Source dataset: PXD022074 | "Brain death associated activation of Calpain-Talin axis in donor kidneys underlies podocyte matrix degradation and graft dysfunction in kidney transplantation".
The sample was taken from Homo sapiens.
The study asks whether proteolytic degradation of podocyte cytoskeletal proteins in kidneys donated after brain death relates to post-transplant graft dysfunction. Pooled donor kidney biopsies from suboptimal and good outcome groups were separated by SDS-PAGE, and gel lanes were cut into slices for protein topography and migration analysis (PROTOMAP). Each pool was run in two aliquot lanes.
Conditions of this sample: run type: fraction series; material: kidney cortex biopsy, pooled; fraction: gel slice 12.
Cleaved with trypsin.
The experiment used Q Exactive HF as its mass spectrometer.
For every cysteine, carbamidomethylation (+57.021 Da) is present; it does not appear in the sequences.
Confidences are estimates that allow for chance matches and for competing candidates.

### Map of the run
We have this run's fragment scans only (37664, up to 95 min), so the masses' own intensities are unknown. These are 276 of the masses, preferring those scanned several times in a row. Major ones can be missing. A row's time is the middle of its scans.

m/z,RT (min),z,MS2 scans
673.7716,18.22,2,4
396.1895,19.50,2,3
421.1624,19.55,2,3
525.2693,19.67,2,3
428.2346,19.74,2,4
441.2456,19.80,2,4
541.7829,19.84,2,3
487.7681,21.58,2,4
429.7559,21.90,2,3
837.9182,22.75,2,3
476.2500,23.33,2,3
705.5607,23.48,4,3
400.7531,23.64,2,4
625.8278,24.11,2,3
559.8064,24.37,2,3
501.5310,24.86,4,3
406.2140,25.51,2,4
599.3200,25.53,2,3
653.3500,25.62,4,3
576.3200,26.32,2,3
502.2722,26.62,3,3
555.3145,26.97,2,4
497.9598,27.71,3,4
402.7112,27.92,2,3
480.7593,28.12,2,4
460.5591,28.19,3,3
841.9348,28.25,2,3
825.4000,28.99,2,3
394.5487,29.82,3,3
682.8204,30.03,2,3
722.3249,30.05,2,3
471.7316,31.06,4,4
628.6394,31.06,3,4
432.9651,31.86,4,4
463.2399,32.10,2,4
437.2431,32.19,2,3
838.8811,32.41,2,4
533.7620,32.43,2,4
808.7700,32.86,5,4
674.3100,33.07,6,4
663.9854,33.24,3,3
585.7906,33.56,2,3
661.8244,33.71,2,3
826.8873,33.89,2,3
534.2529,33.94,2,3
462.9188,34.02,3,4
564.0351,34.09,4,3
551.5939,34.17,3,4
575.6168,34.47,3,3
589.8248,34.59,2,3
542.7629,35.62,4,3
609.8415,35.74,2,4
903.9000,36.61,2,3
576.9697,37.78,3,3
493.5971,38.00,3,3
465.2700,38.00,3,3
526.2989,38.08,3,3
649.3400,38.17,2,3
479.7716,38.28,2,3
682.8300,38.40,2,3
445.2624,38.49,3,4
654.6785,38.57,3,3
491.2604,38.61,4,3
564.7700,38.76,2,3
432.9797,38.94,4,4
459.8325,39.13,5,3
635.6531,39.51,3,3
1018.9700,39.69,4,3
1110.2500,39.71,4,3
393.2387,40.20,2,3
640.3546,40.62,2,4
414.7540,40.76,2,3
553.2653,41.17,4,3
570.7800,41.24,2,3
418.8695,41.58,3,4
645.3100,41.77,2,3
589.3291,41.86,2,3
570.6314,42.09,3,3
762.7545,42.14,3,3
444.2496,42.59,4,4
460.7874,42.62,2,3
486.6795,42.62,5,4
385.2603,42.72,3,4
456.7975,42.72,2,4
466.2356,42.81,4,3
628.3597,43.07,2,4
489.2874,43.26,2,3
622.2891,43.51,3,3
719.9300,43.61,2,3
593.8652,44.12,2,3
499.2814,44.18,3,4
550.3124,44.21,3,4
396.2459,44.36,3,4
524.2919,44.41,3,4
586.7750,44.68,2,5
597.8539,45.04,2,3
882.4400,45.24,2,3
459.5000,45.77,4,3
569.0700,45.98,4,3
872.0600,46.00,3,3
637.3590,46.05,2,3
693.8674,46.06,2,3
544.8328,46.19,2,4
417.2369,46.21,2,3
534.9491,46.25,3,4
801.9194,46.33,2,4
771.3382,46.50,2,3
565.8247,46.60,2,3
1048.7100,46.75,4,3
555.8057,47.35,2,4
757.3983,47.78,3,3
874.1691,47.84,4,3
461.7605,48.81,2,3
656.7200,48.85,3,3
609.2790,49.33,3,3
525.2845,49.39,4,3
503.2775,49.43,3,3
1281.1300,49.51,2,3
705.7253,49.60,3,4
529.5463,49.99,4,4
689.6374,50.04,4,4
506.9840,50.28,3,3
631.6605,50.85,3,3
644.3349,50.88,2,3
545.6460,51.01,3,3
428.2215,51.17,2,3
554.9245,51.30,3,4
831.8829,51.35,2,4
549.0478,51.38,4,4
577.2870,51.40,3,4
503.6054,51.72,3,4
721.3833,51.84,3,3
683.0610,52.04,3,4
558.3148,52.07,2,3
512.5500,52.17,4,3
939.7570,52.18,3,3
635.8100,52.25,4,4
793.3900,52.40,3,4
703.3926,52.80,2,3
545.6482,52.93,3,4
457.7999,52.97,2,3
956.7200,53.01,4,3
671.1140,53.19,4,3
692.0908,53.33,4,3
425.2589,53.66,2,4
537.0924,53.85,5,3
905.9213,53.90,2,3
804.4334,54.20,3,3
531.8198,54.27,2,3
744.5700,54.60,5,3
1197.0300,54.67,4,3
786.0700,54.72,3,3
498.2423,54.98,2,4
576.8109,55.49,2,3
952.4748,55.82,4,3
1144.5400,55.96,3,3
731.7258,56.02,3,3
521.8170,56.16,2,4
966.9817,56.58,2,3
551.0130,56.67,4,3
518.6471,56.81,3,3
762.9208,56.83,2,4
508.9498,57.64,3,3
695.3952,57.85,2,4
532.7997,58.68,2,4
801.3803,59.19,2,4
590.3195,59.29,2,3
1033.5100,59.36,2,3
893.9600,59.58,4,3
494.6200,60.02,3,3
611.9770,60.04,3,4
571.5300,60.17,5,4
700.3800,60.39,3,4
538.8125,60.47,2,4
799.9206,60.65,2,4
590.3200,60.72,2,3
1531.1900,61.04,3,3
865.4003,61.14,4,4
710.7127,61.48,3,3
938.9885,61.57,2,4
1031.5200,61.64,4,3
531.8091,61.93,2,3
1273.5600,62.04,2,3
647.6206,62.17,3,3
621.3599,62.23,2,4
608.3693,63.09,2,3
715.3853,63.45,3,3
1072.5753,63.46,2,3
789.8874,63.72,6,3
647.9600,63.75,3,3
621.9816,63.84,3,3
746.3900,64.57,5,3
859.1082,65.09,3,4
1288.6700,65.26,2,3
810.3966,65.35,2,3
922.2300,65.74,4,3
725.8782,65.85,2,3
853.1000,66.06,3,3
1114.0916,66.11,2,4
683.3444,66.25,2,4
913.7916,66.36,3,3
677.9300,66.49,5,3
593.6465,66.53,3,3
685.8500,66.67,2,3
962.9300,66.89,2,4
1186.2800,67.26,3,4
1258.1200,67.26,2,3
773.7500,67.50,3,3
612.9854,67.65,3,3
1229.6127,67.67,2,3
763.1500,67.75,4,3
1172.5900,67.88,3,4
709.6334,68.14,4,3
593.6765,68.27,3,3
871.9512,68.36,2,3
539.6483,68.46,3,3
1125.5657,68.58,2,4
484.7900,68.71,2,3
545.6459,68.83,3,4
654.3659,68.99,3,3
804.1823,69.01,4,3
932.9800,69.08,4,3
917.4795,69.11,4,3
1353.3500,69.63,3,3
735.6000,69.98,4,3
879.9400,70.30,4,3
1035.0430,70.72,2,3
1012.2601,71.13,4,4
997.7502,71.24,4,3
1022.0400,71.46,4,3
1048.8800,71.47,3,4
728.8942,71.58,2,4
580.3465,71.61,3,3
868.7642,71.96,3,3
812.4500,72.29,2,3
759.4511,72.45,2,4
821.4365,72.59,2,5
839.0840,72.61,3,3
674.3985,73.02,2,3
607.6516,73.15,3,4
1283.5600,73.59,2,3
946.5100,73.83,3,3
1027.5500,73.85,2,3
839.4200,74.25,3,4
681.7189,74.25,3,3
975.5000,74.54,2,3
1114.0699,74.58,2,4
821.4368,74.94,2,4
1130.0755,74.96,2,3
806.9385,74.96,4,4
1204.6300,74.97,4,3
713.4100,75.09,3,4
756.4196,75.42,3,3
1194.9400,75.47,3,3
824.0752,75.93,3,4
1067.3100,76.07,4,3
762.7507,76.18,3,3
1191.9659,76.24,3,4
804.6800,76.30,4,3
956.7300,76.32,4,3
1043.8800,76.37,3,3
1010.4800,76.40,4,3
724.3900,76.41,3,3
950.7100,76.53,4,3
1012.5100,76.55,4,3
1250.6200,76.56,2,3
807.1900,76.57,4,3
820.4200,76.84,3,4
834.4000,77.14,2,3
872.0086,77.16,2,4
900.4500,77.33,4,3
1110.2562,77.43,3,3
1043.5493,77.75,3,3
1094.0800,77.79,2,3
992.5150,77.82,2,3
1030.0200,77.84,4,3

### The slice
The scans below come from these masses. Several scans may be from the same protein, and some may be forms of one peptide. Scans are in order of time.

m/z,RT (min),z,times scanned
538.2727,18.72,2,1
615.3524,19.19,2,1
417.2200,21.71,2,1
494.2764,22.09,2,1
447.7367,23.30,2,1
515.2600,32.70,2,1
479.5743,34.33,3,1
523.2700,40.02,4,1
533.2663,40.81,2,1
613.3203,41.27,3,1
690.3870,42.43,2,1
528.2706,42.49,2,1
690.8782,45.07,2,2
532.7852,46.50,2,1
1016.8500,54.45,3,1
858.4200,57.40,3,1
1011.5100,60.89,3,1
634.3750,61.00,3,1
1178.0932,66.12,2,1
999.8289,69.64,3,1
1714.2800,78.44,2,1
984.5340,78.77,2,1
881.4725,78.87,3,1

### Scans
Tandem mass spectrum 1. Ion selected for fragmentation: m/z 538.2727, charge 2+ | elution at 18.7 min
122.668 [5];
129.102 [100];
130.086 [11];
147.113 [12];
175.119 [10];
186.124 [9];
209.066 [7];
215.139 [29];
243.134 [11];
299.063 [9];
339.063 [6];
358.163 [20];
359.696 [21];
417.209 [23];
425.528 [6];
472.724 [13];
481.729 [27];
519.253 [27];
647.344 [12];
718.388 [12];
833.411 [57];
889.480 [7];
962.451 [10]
ID: IEDAKESQR, probability 99%
Fragment ions: 175.119 -> y1, 215.139 -> a2, 243.134 -> b2, 358.163 -> b3, 359.696 -> y6^2+, 417.209 -> y7^2+, 472.724 -> y8-H2O^2+, 481.729 -> y8^2+, 519.253 -> y4, 647.344 -> y5, 718.388 -> y6, 833.411 -> y7, 962.451 -> y8

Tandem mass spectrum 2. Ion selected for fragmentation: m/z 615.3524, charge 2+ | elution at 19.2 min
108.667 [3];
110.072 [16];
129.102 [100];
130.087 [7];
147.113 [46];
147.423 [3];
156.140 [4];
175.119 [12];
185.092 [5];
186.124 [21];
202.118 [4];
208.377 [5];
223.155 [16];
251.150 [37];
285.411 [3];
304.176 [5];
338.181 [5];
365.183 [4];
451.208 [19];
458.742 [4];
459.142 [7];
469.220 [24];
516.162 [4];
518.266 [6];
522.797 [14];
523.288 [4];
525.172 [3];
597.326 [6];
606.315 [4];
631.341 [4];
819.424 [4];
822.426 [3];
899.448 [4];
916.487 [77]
ID: GKKPSTLGANTR, probability 99%
Fragment ions: 175.119 -> y1, 186.124 -> b2, 458.742 -> y9^2+, 518.266 -> y5, 522.797 -> y10^2+, 631.341 -> y6, 819.424 -> y8, 899.448 -> y9-NH3, 916.487 -> y9

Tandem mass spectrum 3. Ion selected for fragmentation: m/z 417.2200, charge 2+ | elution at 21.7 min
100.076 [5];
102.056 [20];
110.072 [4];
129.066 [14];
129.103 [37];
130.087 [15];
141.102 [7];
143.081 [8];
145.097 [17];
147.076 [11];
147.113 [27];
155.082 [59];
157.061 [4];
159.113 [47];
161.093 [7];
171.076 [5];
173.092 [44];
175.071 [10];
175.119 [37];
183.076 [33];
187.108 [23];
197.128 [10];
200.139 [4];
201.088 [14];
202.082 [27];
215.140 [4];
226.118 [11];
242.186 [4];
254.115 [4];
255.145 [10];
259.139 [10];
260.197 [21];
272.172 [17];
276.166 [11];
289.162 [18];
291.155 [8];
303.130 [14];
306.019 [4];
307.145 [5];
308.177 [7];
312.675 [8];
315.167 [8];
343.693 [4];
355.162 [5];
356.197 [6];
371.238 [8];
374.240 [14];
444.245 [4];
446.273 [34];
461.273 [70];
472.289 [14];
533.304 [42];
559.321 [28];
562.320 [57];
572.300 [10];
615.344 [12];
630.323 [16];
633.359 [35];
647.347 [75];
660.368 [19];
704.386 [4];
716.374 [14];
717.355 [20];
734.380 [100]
ID: EAATSNLK, probability 99%
Fragment ions: 102.056 -> a1, 129.103 -> y1-H2O, 130.087 -> y1-NH3, 147.113 -> y1, 173.092 -> a2, 183.076 -> b2-H2O, 201.088 -> b2, 242.186 -> y2-H2O, 254.115 -> b3-H2O, 260.197 -> y2, 303.130 -> internal TSN, 308.177 -> y6-H2O^2+, 315.167 -> internal SNL, 343.693 -> y7-H2O^2+, 355.162 -> b4-H2O, 374.240 -> y3, 444.245 -> y4-NH3, 461.273 -> y4, 562.320 -> y5, 615.344 -> y6-H2O, 633.359 -> y6

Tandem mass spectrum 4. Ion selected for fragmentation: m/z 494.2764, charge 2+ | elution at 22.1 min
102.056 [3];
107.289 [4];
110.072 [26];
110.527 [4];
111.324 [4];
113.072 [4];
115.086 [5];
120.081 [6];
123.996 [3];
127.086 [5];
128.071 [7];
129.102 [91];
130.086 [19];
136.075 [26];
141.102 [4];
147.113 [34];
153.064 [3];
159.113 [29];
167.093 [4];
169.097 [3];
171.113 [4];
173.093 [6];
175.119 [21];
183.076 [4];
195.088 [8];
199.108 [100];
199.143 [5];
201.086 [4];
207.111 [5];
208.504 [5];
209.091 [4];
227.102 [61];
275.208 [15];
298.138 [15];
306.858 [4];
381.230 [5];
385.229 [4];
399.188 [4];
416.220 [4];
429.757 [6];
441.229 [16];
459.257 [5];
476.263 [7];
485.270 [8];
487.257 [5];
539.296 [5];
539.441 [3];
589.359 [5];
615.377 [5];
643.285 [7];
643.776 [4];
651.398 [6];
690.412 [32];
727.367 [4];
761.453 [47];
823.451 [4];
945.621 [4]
ID: [Delta:H(2)C(2)]-EAATSNLKK, probability 60% / none of these, probability 40%
Fragment ions: 102.056 -> immonium E, 128.071 -> a1, 129.102 -> y1-H2O, 130.086 -> y1-NH3, 147.113 -> y1, 173.093 -> internal AT, 199.108 -> a2, 209.091 -> b2-H2O, 227.102 -> b2, 275.208 -> y2, 298.138 -> b3, 381.230 -> y7^2+, 399.188 -> b4, 485.270 -> precursor-H2O^2+, 589.359 -> y5, 690.412 -> y6, 761.453 -> y7

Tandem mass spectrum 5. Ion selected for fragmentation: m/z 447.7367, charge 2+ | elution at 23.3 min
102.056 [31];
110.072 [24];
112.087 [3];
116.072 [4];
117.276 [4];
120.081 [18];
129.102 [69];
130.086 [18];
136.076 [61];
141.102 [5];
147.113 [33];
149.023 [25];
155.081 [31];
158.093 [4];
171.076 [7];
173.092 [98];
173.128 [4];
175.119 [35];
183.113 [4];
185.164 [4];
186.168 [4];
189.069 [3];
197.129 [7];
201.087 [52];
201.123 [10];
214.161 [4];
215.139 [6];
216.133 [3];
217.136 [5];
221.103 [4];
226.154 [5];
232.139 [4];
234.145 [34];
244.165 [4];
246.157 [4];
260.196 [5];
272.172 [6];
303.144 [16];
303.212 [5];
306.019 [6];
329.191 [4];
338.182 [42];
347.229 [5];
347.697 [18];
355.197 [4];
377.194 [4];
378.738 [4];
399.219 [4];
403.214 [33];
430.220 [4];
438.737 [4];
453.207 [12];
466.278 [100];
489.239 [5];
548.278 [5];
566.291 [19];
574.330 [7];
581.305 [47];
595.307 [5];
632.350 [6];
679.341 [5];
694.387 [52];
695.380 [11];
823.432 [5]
ID: AELDYRK, probability 99%
Fragment ions: 102.056 -> immonium E, 112.087 -> immonium R-NH3, 129.102 -> y1-H2O, 130.086 -> y1-NH3, 136.076 -> immonium Y, 147.113 -> y1, 173.092 -> a2, 201.087 -> b2, 303.212 -> y2, 347.697 -> y5^2+, 403.214 -> y6-H2O^2+, 438.737 -> precursor-H2O^2+, 466.278 -> y3, 581.305 -> y4, 694.387 -> y5, 823.432 -> y6

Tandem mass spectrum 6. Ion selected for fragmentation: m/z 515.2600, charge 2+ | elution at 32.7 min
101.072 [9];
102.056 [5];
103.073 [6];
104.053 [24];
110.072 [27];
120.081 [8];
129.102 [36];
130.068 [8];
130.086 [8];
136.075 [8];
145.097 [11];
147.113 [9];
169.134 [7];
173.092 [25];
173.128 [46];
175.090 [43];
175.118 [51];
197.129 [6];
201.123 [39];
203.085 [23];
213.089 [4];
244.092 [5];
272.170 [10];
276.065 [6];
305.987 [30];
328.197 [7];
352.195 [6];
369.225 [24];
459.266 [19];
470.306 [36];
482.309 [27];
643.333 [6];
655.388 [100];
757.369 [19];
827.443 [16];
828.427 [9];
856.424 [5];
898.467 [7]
ID: MAGDPVANVR, probability 99%
Fragment ions: 104.053 -> immonium M, 175.090 -> a2, 175.118 -> y1, 203.085 -> b2, 244.092 -> internal AGD, 328.197 -> y6^2+, 459.266 -> y4, 655.388 -> y6, 827.443 -> y8, 898.467 -> y9

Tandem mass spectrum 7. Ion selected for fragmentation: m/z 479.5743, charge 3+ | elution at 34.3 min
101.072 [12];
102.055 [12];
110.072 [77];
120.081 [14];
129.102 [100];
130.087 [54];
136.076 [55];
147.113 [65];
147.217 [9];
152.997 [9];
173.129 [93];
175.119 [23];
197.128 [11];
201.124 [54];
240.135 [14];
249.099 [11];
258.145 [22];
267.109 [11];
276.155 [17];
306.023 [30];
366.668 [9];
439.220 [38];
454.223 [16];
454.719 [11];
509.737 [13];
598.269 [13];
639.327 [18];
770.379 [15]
ID: LSTVEHMTVYEK, probability 99%
Fragment ions: 102.055 -> immonium E, 110.072 -> immonium H, 129.102 -> y1-H2O, 130.087 -> y1-NH3, 136.076 -> immonium Y, 147.113 -> y1, 173.129 -> a2, 201.124 -> b2, 249.099 -> internal EH-H2O, 258.145 -> y2-H2O, 267.109 -> internal EH, 276.155 -> y2, 439.220 -> y3, 454.223 -> y7^2+, 509.737 -> y8-H2O^2+, 639.327 -> y5, 770.379 -> y6

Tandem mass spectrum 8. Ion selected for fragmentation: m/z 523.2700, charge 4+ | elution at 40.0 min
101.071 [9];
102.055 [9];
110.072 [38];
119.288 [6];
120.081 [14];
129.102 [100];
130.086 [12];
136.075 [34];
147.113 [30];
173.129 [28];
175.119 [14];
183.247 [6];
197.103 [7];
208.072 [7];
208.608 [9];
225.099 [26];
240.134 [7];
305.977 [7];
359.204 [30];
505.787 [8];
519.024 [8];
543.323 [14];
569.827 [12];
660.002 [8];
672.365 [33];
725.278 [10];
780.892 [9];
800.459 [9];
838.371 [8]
ID: LSTVEHMTVYEKEAIPSR, probability 90%
Fragment ions: 102.055 -> immonium E, 110.072 -> immonium H, 136.075 -> immonium Y, 173.129 -> a2, 175.119 -> y1, 359.204 -> y3, 543.323 -> y5, 672.365 -> y6, 780.892 -> y13^2+, 800.459 -> y7

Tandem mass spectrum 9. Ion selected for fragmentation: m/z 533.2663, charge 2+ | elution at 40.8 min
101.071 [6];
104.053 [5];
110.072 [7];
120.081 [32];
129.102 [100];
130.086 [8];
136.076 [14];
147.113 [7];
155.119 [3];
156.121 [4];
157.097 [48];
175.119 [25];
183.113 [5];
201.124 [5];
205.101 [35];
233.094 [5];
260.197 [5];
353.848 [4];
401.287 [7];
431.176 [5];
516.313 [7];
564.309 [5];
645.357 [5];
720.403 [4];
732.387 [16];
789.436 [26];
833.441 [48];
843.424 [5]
ID: TMTSEDLLR, probability 99%
Fragment ions: 104.053 -> immonium M, 175.119 -> y1, 205.101 -> a2, 233.094 -> b2, 401.287 -> y3, 516.313 -> y4, 645.357 -> y5, 732.387 -> y6, 833.441 -> y7

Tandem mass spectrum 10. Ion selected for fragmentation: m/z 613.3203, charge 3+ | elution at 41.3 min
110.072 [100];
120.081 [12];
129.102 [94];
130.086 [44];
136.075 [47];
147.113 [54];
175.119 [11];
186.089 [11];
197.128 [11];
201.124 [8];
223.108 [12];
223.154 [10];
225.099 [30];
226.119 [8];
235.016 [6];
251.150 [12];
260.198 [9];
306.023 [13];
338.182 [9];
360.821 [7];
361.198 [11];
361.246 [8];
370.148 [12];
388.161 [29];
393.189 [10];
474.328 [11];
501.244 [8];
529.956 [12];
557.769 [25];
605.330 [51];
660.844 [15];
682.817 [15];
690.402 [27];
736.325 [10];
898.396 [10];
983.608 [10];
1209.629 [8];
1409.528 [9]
ID: YSHLQPGDHLTDITLK, probability 99%
Fragment ions: 110.072 -> immonium H, 129.102 -> y1-H2O, 130.086 -> y1-NH3, 136.075 -> immonium Y, 147.113 -> y1, 223.108 -> a2, 223.154 -> internal HL-CO, 225.099 -> internal SH, 226.119 -> internal QP, 251.150 -> internal HL, 260.198 -> y2, 338.182 -> internal SHL, 361.246 -> y3, 370.148 -> b3-H2O, 388.161 -> b3, 474.328 -> y4, 501.244 -> b4, 529.956 -> y14^3+, 605.330 -> y11^2+, 660.844 -> y12-NH3^2+, 682.817 -> b12^2+, 690.402 -> y6, 898.396 -> b8, 1209.629 -> y11

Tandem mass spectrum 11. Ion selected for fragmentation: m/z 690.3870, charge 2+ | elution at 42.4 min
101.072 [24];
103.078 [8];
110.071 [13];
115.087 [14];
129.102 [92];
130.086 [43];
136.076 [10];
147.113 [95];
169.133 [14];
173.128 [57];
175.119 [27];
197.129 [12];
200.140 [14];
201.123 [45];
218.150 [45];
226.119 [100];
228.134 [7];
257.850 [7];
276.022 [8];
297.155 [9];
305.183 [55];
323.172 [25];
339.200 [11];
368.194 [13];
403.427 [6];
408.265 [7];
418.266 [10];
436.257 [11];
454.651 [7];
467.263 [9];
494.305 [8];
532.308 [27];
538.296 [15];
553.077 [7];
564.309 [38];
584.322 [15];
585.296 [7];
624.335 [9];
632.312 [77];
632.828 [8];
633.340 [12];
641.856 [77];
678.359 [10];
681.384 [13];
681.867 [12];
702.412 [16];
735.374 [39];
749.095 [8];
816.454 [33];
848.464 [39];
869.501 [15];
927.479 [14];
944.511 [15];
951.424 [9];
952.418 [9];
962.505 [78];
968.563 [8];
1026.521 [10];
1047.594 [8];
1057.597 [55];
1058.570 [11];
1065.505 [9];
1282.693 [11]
ID: PPQLQNGLNLSAK, probability 99%
Fragment ions: 101.072 -> immonium Q, 129.102 -> y1-H2O, 130.086 -> y1-NH3, 147.113 -> y1, 200.140 -> y2-H2O, 201.123 -> y2-NH3, 218.150 -> y2, 226.119 -> internal PQ, 228.134 -> internal LN, 305.183 -> y3, 323.172 -> b3, 339.200 -> internal PQL, 418.266 -> y4, 436.257 -> b4, 467.263 -> internal PQLQ, 532.308 -> y5, 564.309 -> b5, 584.322 -> y11-H2O^2+, 633.340 -> y12-NH3^2+, 641.856 -> y12^2+, 678.359 -> b6, 681.384 -> precursor-H2O^2+, 681.867 -> precursor-NH3^2+, 702.412 -> y7, 735.374 -> b7, 816.454 -> y8, 848.464 -> b8, 927.479 -> y9-NH3, 944.511 -> y9, 962.505 -> b9, 1057.597 -> y10, 1058.570 -> b10-NH3, 1282.693 -> y12

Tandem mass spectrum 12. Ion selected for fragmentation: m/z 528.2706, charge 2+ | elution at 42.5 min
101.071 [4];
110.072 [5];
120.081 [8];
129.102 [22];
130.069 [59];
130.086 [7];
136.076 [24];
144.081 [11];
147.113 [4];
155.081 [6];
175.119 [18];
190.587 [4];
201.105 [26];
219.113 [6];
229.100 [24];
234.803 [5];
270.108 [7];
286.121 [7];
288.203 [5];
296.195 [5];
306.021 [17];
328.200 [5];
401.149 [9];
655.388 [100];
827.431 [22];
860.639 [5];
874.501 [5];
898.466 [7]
Against scan 6, the neutral mass is about 26.02 Da heavier. Recurring here: that scan's y1, y6, y6^2+, y8 and y9. Moved by the same mass: that scan's b2 to 229.100.
ID: [Delta:H(2)C(2)]-MAGDPVANVR, probability 80% / none of these, probability 20%
Fragment ions: 130.069 -> a1, 175.119 -> y1, 201.105 -> a2, 229.100 -> b2, 270.108 -> internal GDP, 286.121 -> b3, 328.200 -> y6^2+, 401.149 -> b4, 655.388 -> y6, 827.431 -> y8, 898.466 -> y9

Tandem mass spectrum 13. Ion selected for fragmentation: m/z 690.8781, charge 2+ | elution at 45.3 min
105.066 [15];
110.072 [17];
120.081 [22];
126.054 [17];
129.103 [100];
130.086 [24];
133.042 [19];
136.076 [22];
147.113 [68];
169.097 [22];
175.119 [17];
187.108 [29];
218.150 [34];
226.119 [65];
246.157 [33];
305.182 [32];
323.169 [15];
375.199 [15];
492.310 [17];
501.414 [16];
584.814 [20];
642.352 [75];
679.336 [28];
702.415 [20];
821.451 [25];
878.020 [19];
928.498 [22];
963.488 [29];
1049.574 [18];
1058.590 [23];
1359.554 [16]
Relative to scan 11, this peptide measures about 0.98 Da heavier. The peaks in common include that scan's b3, y1, y2, y3 and y7. Shifted by that mass, divided by the ion's charge: that scan's b6 to 679.336, b9 to 963.488, y10 to 1058.590, y12^2+ to 642.352.
ID: PPQLQN[Deamidated]GLNLSAK, probability 98%
Fragment ions: 129.103 -> y1-H2O, 130.086 -> y1-NH3, 147.113 -> y1, 218.150 -> y2, 226.119 -> internal PQ, 305.182 -> y3, 323.169 -> b3, 584.814 -> y11-H2O^2+, 642.352 -> y12^2+, 679.336 -> b6, 702.415 -> y7, 963.488 -> b9, 1058.590 -> y10

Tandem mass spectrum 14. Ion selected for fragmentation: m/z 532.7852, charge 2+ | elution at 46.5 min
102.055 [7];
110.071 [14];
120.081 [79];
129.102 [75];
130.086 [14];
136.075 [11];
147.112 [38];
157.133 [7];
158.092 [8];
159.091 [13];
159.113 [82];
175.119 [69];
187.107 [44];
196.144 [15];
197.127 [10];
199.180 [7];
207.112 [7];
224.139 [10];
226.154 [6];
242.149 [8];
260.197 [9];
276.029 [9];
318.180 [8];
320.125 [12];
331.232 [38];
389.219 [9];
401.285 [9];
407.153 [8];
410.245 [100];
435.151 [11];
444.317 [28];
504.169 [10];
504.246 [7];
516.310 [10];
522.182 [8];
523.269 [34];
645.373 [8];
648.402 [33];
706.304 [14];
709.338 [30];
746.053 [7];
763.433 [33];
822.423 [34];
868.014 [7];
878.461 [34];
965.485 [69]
ID: VSDDGFIAIK, probability 99%
Fragment ions: 120.081 -> immonium F, 129.102 -> y1-H2O, 130.086 -> y1-NH3, 147.112 -> y1, 159.113 -> a2, 187.107 -> b2, 260.197 -> y2, 318.180 -> internal GFI, 320.125 -> internal DGF, 331.232 -> y3, 389.219 -> internal GFIA, 435.151 -> internal DDGF, 444.317 -> y4, 648.402 -> y6, 763.433 -> y7, 878.461 -> y8, 965.485 -> y9

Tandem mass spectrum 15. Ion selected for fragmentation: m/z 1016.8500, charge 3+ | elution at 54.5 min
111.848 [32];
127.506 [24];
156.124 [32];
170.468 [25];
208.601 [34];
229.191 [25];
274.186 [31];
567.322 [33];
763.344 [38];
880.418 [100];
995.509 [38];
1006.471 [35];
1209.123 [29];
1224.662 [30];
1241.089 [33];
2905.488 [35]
ID: AVGPEITKTDLVPAFQNLM[Oxidation]KDCEAEVR via the M+1 peak, probability 55% / none of these, probability 45%
Fragment ions: 274.186 -> y2, 567.322 -> b6, 763.344 -> y6, 995.509 -> b10-NH3, 1006.471 -> y8, 1224.662 -> b12, 1241.089 -> y21^2+

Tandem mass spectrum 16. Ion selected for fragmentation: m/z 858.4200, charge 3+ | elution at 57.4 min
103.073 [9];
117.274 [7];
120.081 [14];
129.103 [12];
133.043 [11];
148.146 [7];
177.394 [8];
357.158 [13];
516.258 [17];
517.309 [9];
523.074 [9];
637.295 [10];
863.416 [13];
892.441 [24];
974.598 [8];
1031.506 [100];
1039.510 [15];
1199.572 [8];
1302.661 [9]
ID: [Acetyl]-LASGEHIAAFCLTEPASGSDAASIR, probability 35% / none of these, probability 65%
Fragment ions: 120.081 -> immonium F, 133.043 -> immonium C(cam), 516.258 -> y11^2+, 517.309 -> y5, 637.295 -> b6, 863.416 -> y9, 892.441 -> b9, 1031.506 -> y11, 1039.510 -> b10, 1199.572 -> b11

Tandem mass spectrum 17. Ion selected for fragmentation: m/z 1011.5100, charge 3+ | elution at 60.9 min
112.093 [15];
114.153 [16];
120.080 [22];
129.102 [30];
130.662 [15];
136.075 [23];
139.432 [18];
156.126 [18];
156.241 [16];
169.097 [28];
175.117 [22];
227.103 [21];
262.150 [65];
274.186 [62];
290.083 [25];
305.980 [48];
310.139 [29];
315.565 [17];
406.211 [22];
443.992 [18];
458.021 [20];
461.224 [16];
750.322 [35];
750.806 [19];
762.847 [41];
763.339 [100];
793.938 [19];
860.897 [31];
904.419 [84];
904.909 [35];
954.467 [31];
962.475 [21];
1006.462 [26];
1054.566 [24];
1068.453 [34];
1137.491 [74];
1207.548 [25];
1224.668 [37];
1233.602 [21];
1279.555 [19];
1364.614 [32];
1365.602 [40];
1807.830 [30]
ID: AVGPEITKTDLVPAFQNLMKDCEAEVR via the M+1 peak, probability 75% / AVGPEITKTDLVPAFQN[Deamidated]LMKDCEAEVR, probability 10% / none of these, probability 15%
Deamidation and a 13C precursor both add about 1 Da.
Fragment ions for the leading candidate: 120.080 -> immonium F, 175.117 -> y1, 274.186 -> y2, 763.339 -> y6, 904.419 -> y15^2+, 954.467 -> y25^3+, 1006.462 -> y8, 1137.491 -> y9, 1224.668 -> b12, 1364.614 -> y11, 1807.830 -> y15

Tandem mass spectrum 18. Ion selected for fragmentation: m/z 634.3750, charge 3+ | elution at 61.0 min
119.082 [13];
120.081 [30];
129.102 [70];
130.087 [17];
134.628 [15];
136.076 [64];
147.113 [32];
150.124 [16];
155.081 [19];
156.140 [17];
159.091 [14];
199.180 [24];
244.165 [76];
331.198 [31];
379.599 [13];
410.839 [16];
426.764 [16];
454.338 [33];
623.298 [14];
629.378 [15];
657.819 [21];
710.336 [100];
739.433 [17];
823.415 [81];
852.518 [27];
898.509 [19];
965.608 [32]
ID: LLKVPVSDLLLSYESPK, probability 90%
Fragment ions: 129.102 -> y1-H2O, 130.087 -> y1-NH3, 136.076 -> immonium Y, 147.113 -> y1, 199.180 -> a2, 244.165 -> y2, 331.198 -> y3, 426.764 -> b8^2+, 454.338 -> b4, 623.298 -> y5, 710.336 -> y6, 823.415 -> y7, 852.518 -> b8, 965.608 -> b9

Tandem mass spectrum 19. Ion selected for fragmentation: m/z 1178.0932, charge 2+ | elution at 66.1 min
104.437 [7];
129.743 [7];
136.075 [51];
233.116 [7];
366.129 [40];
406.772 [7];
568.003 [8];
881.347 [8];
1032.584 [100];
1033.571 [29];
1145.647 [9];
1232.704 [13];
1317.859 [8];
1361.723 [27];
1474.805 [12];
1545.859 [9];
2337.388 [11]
ID: SDYISDEALESLPGFKEIVSR, probability 90%
Fragment ions: 136.075 -> immonium Y, 366.129 -> b3, 881.347 -> b8, 1032.584 -> y9, 1145.647 -> y10, 1232.704 -> y11, 1361.723 -> y12, 1474.805 -> y13, 1545.859 -> y14

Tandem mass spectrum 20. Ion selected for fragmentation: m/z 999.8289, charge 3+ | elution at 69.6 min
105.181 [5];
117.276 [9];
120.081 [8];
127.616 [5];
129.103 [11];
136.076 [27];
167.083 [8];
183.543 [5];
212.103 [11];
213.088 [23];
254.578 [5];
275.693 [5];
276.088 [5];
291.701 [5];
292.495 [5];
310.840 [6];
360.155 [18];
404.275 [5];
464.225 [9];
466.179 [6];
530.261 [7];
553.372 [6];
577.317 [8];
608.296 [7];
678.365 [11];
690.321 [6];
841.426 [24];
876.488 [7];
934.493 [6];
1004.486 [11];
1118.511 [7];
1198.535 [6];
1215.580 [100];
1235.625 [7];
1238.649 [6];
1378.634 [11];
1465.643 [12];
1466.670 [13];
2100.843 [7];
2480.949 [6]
ID: GVKVDYLTPDFPSLSYPNYYTLMTGR, probability 90%
Fragment ions: 120.081 -> immonium F, 129.103 -> a2, 136.076 -> immonium Y, 212.103 -> internal PN, 213.088 -> internal PD, 360.155 -> internal PDF, 464.225 -> y4, 577.317 -> y5, 608.296 -> y10^2+, 678.365 -> y6, 841.426 -> y7, 876.488 -> b8, 1004.486 -> y8, 1118.511 -> y9, 1198.535 -> y10-NH3, 1215.580 -> y10, 1235.625 -> b11, 1378.634 -> y11

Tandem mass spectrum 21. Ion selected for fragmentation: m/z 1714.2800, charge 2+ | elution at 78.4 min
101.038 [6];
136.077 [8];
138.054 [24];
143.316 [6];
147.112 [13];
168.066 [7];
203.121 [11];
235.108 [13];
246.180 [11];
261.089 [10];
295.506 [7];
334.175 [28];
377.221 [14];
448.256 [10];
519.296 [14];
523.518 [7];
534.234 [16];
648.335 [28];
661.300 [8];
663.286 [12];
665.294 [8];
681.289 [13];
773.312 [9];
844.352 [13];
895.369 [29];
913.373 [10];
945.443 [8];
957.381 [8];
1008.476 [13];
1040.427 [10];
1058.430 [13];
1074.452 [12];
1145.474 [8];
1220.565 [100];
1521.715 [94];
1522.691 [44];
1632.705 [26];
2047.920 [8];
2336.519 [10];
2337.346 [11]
ID: AYVMESMTYLTAGMLDQPGFPDCSIEAAMVK via the M+1 peak, probability 90%
Fragment ions: 136.077 -> immonium Y, 147.112 -> y1, 235.108 -> b2, 246.180 -> y2, 261.089 -> internal ME, 334.175 -> b3, 377.221 -> y3, 448.256 -> y4, 519.296 -> y5, 648.335 -> y6, 663.286 -> b6-H2O, 681.289 -> b6, 895.369 -> b8-H2O, 913.373 -> b8, 1008.476 -> y9, 1058.430 -> b9-H2O, 1220.565 -> y11, 1521.715 -> y14, 2047.920 -> y19-H2O

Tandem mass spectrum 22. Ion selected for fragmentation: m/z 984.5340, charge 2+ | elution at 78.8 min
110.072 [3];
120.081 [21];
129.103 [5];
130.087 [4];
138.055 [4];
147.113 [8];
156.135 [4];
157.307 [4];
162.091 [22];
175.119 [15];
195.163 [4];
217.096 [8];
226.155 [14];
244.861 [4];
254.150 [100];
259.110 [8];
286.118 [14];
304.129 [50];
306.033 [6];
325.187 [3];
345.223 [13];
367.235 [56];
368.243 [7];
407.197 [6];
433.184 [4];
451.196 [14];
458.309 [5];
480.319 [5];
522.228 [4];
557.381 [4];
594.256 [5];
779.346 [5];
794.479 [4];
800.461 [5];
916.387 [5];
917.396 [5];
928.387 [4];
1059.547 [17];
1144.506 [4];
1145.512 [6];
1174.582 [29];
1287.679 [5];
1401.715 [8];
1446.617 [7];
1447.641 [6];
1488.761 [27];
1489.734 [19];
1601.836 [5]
ID: [Delta:H(2)C(2)]-LNIISNLDCVNEVIGIR, probability 85% / none of these, probability 15%
Fragment ions: 175.119 -> y1, 226.155 -> a2, 254.150 -> b2, 345.223 -> y3, 367.235 -> b3, 458.309 -> y4, 480.319 -> b4, 557.381 -> y5, 794.479 -> b7, 800.461 -> y7, 1174.582 -> y10, 1287.679 -> y11, 1401.715 -> y12, 1488.761 -> y13, 1601.836 -> y14

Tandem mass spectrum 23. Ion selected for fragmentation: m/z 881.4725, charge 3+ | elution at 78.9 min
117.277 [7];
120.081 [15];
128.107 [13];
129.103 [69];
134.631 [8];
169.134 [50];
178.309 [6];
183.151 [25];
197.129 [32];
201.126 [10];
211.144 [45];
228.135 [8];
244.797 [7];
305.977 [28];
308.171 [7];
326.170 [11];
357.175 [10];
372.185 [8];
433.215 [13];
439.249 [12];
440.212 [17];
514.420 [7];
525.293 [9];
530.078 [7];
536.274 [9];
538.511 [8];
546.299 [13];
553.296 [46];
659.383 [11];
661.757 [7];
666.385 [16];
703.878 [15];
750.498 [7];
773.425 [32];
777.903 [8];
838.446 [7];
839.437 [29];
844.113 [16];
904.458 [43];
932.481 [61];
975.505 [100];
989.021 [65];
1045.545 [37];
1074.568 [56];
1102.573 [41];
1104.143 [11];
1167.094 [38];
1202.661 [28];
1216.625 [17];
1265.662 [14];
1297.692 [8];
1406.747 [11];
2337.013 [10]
ID: IPVENILGEVGDGFKVAMNILNSGR, probability 99%
Fragment ions: 120.081 -> immonium F, 169.134 -> internal PV-CO, 183.151 -> a2, 197.129 -> internal PV, 211.144 -> b2, 228.135 -> internal NI, 326.170 -> internal PVE, 357.175 -> internal ENI, 372.185 -> internal LNSG, 433.215 -> y4, 439.249 -> b4, 440.212 -> internal PVEN, 536.274 -> b5-NH3, 546.299 -> y5, 553.296 -> b5, 659.383 -> y6, 666.385 -> b6, 703.878 -> y13^2+, 773.425 -> y7, 839.437 -> y16^2+, 904.458 -> y8, 932.481 -> y18^2+, 975.505 -> y9, 989.021 -> y19^2+, 1045.545 -> y20^2+, 1074.568 -> y10, 1102.573 -> y21^2+, 1167.094 -> y22^2+, 1202.661 -> y11, 1216.625 -> y23^2+, 1406.747 -> y13

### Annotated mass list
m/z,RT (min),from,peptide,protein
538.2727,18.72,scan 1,IEDAKESQR,NASP
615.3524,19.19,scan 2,GKKPSTLGANTR,UGT2A3
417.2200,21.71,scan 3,EAATSNLK,PPP2R1A
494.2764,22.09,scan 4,[Delta:H(2)C(2)]-EAATSNLKK (uncertain),"PPP2R1A, if the peptide is right"
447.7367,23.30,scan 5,AELDYRK,TBCE
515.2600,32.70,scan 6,MAGDPVANVR,PPP2R1A
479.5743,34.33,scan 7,LSTVEHMTVYEK,ENPP6
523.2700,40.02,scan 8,LSTVEHMTVYEKEAIPSR,ENPP6
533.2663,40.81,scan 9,TMTSEDLLR,UGT2A3
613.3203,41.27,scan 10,YSHLQPGDHLTDITLK,KARS1
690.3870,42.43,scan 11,PPQLQNGLNLSAK,PCK1
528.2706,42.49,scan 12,[Delta:H(2)C(2)]-MAGDPVANVR (uncertain),"PPP2R1A, if the peptide is right"
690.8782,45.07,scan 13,PPQLQN[Deamidated]GLNLSAK,PCK1
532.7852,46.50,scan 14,VSDDGFIAIK,PRODH
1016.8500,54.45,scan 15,AVGPEITKTDLVPAFQNLM[Oxidation]KDCEAEVR via the M+1 peak (uncertain),"PPP2R1A, if the peptide is right"
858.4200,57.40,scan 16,[Acetyl]-LASGEHIAAFCLTEPASGSDAASIR (only a guess),"ACAD9, if the peptide is right"
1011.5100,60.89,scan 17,AVGPEITKTDLVPAFQNLMKDCEAEVR via the M+1 peak (uncertain),PPP2R1A
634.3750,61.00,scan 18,LLKVPVSDLLLSYESPK,TBCE
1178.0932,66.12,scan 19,SDYISDEALESLPGFKEIVSR,ENPP6
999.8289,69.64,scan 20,GVKVDYLTPDFPSLSYPNYYTLMTGR,ENPP6
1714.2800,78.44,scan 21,AYVMESMTYLTAGMLDQPGFPDCSIEAAMVK via the M+1 peak,ACAD9
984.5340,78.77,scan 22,[Delta:H(2)C(2)]-LNIISNLDCVNEVIGIR,PPP2R1A (or a close relative)
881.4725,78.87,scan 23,IPVENILGEVGDGFKVAMNILNSGR,ACAD9

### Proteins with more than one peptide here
- Scans 2 and 9: 2 peptides of UDP-glucuronosyltransferase 2A3 (UGT2A3, Q6UWM9). These scans cover residues 339-350 and 417-425 of its 527 residues.
- Scans 3, 6, 17 and 22: 4 peptides of Serine/threonine-protein phosphatase 2A 65 kDa regulatory subunit A alpha isoform (PPP2R1A, P30153). These scans cover residues 273-299, 382-398, 460-467 and 528-537 of its 589 residues. 1 of the peptides could also come from a close relative. Scans 4, 12 and 15 may belong here too.
- Scans 5 and 18: 2 peptides of Tubulin-specific chaperone E (TBCE, Q15813). These scans cover residues 381-387 and 481-497 of its 527 residues.
- Scans 7, 8, 19 and 20: 4 peptides of Glycerophosphocholine cholinephosphodiesterase ENPP6 (ENPP6, Q6UWR7). These scans cover residues 36-82 and 290-307 of its 440 residues.
- Scans 21 and 23: 2 peptides of Complex I assembly factor ACAD9, mitochondrial (ACAD9, Q9H845). These scans cover residues 280-304 and 353-383 of its 621 residues. Scan 16 may belong here too.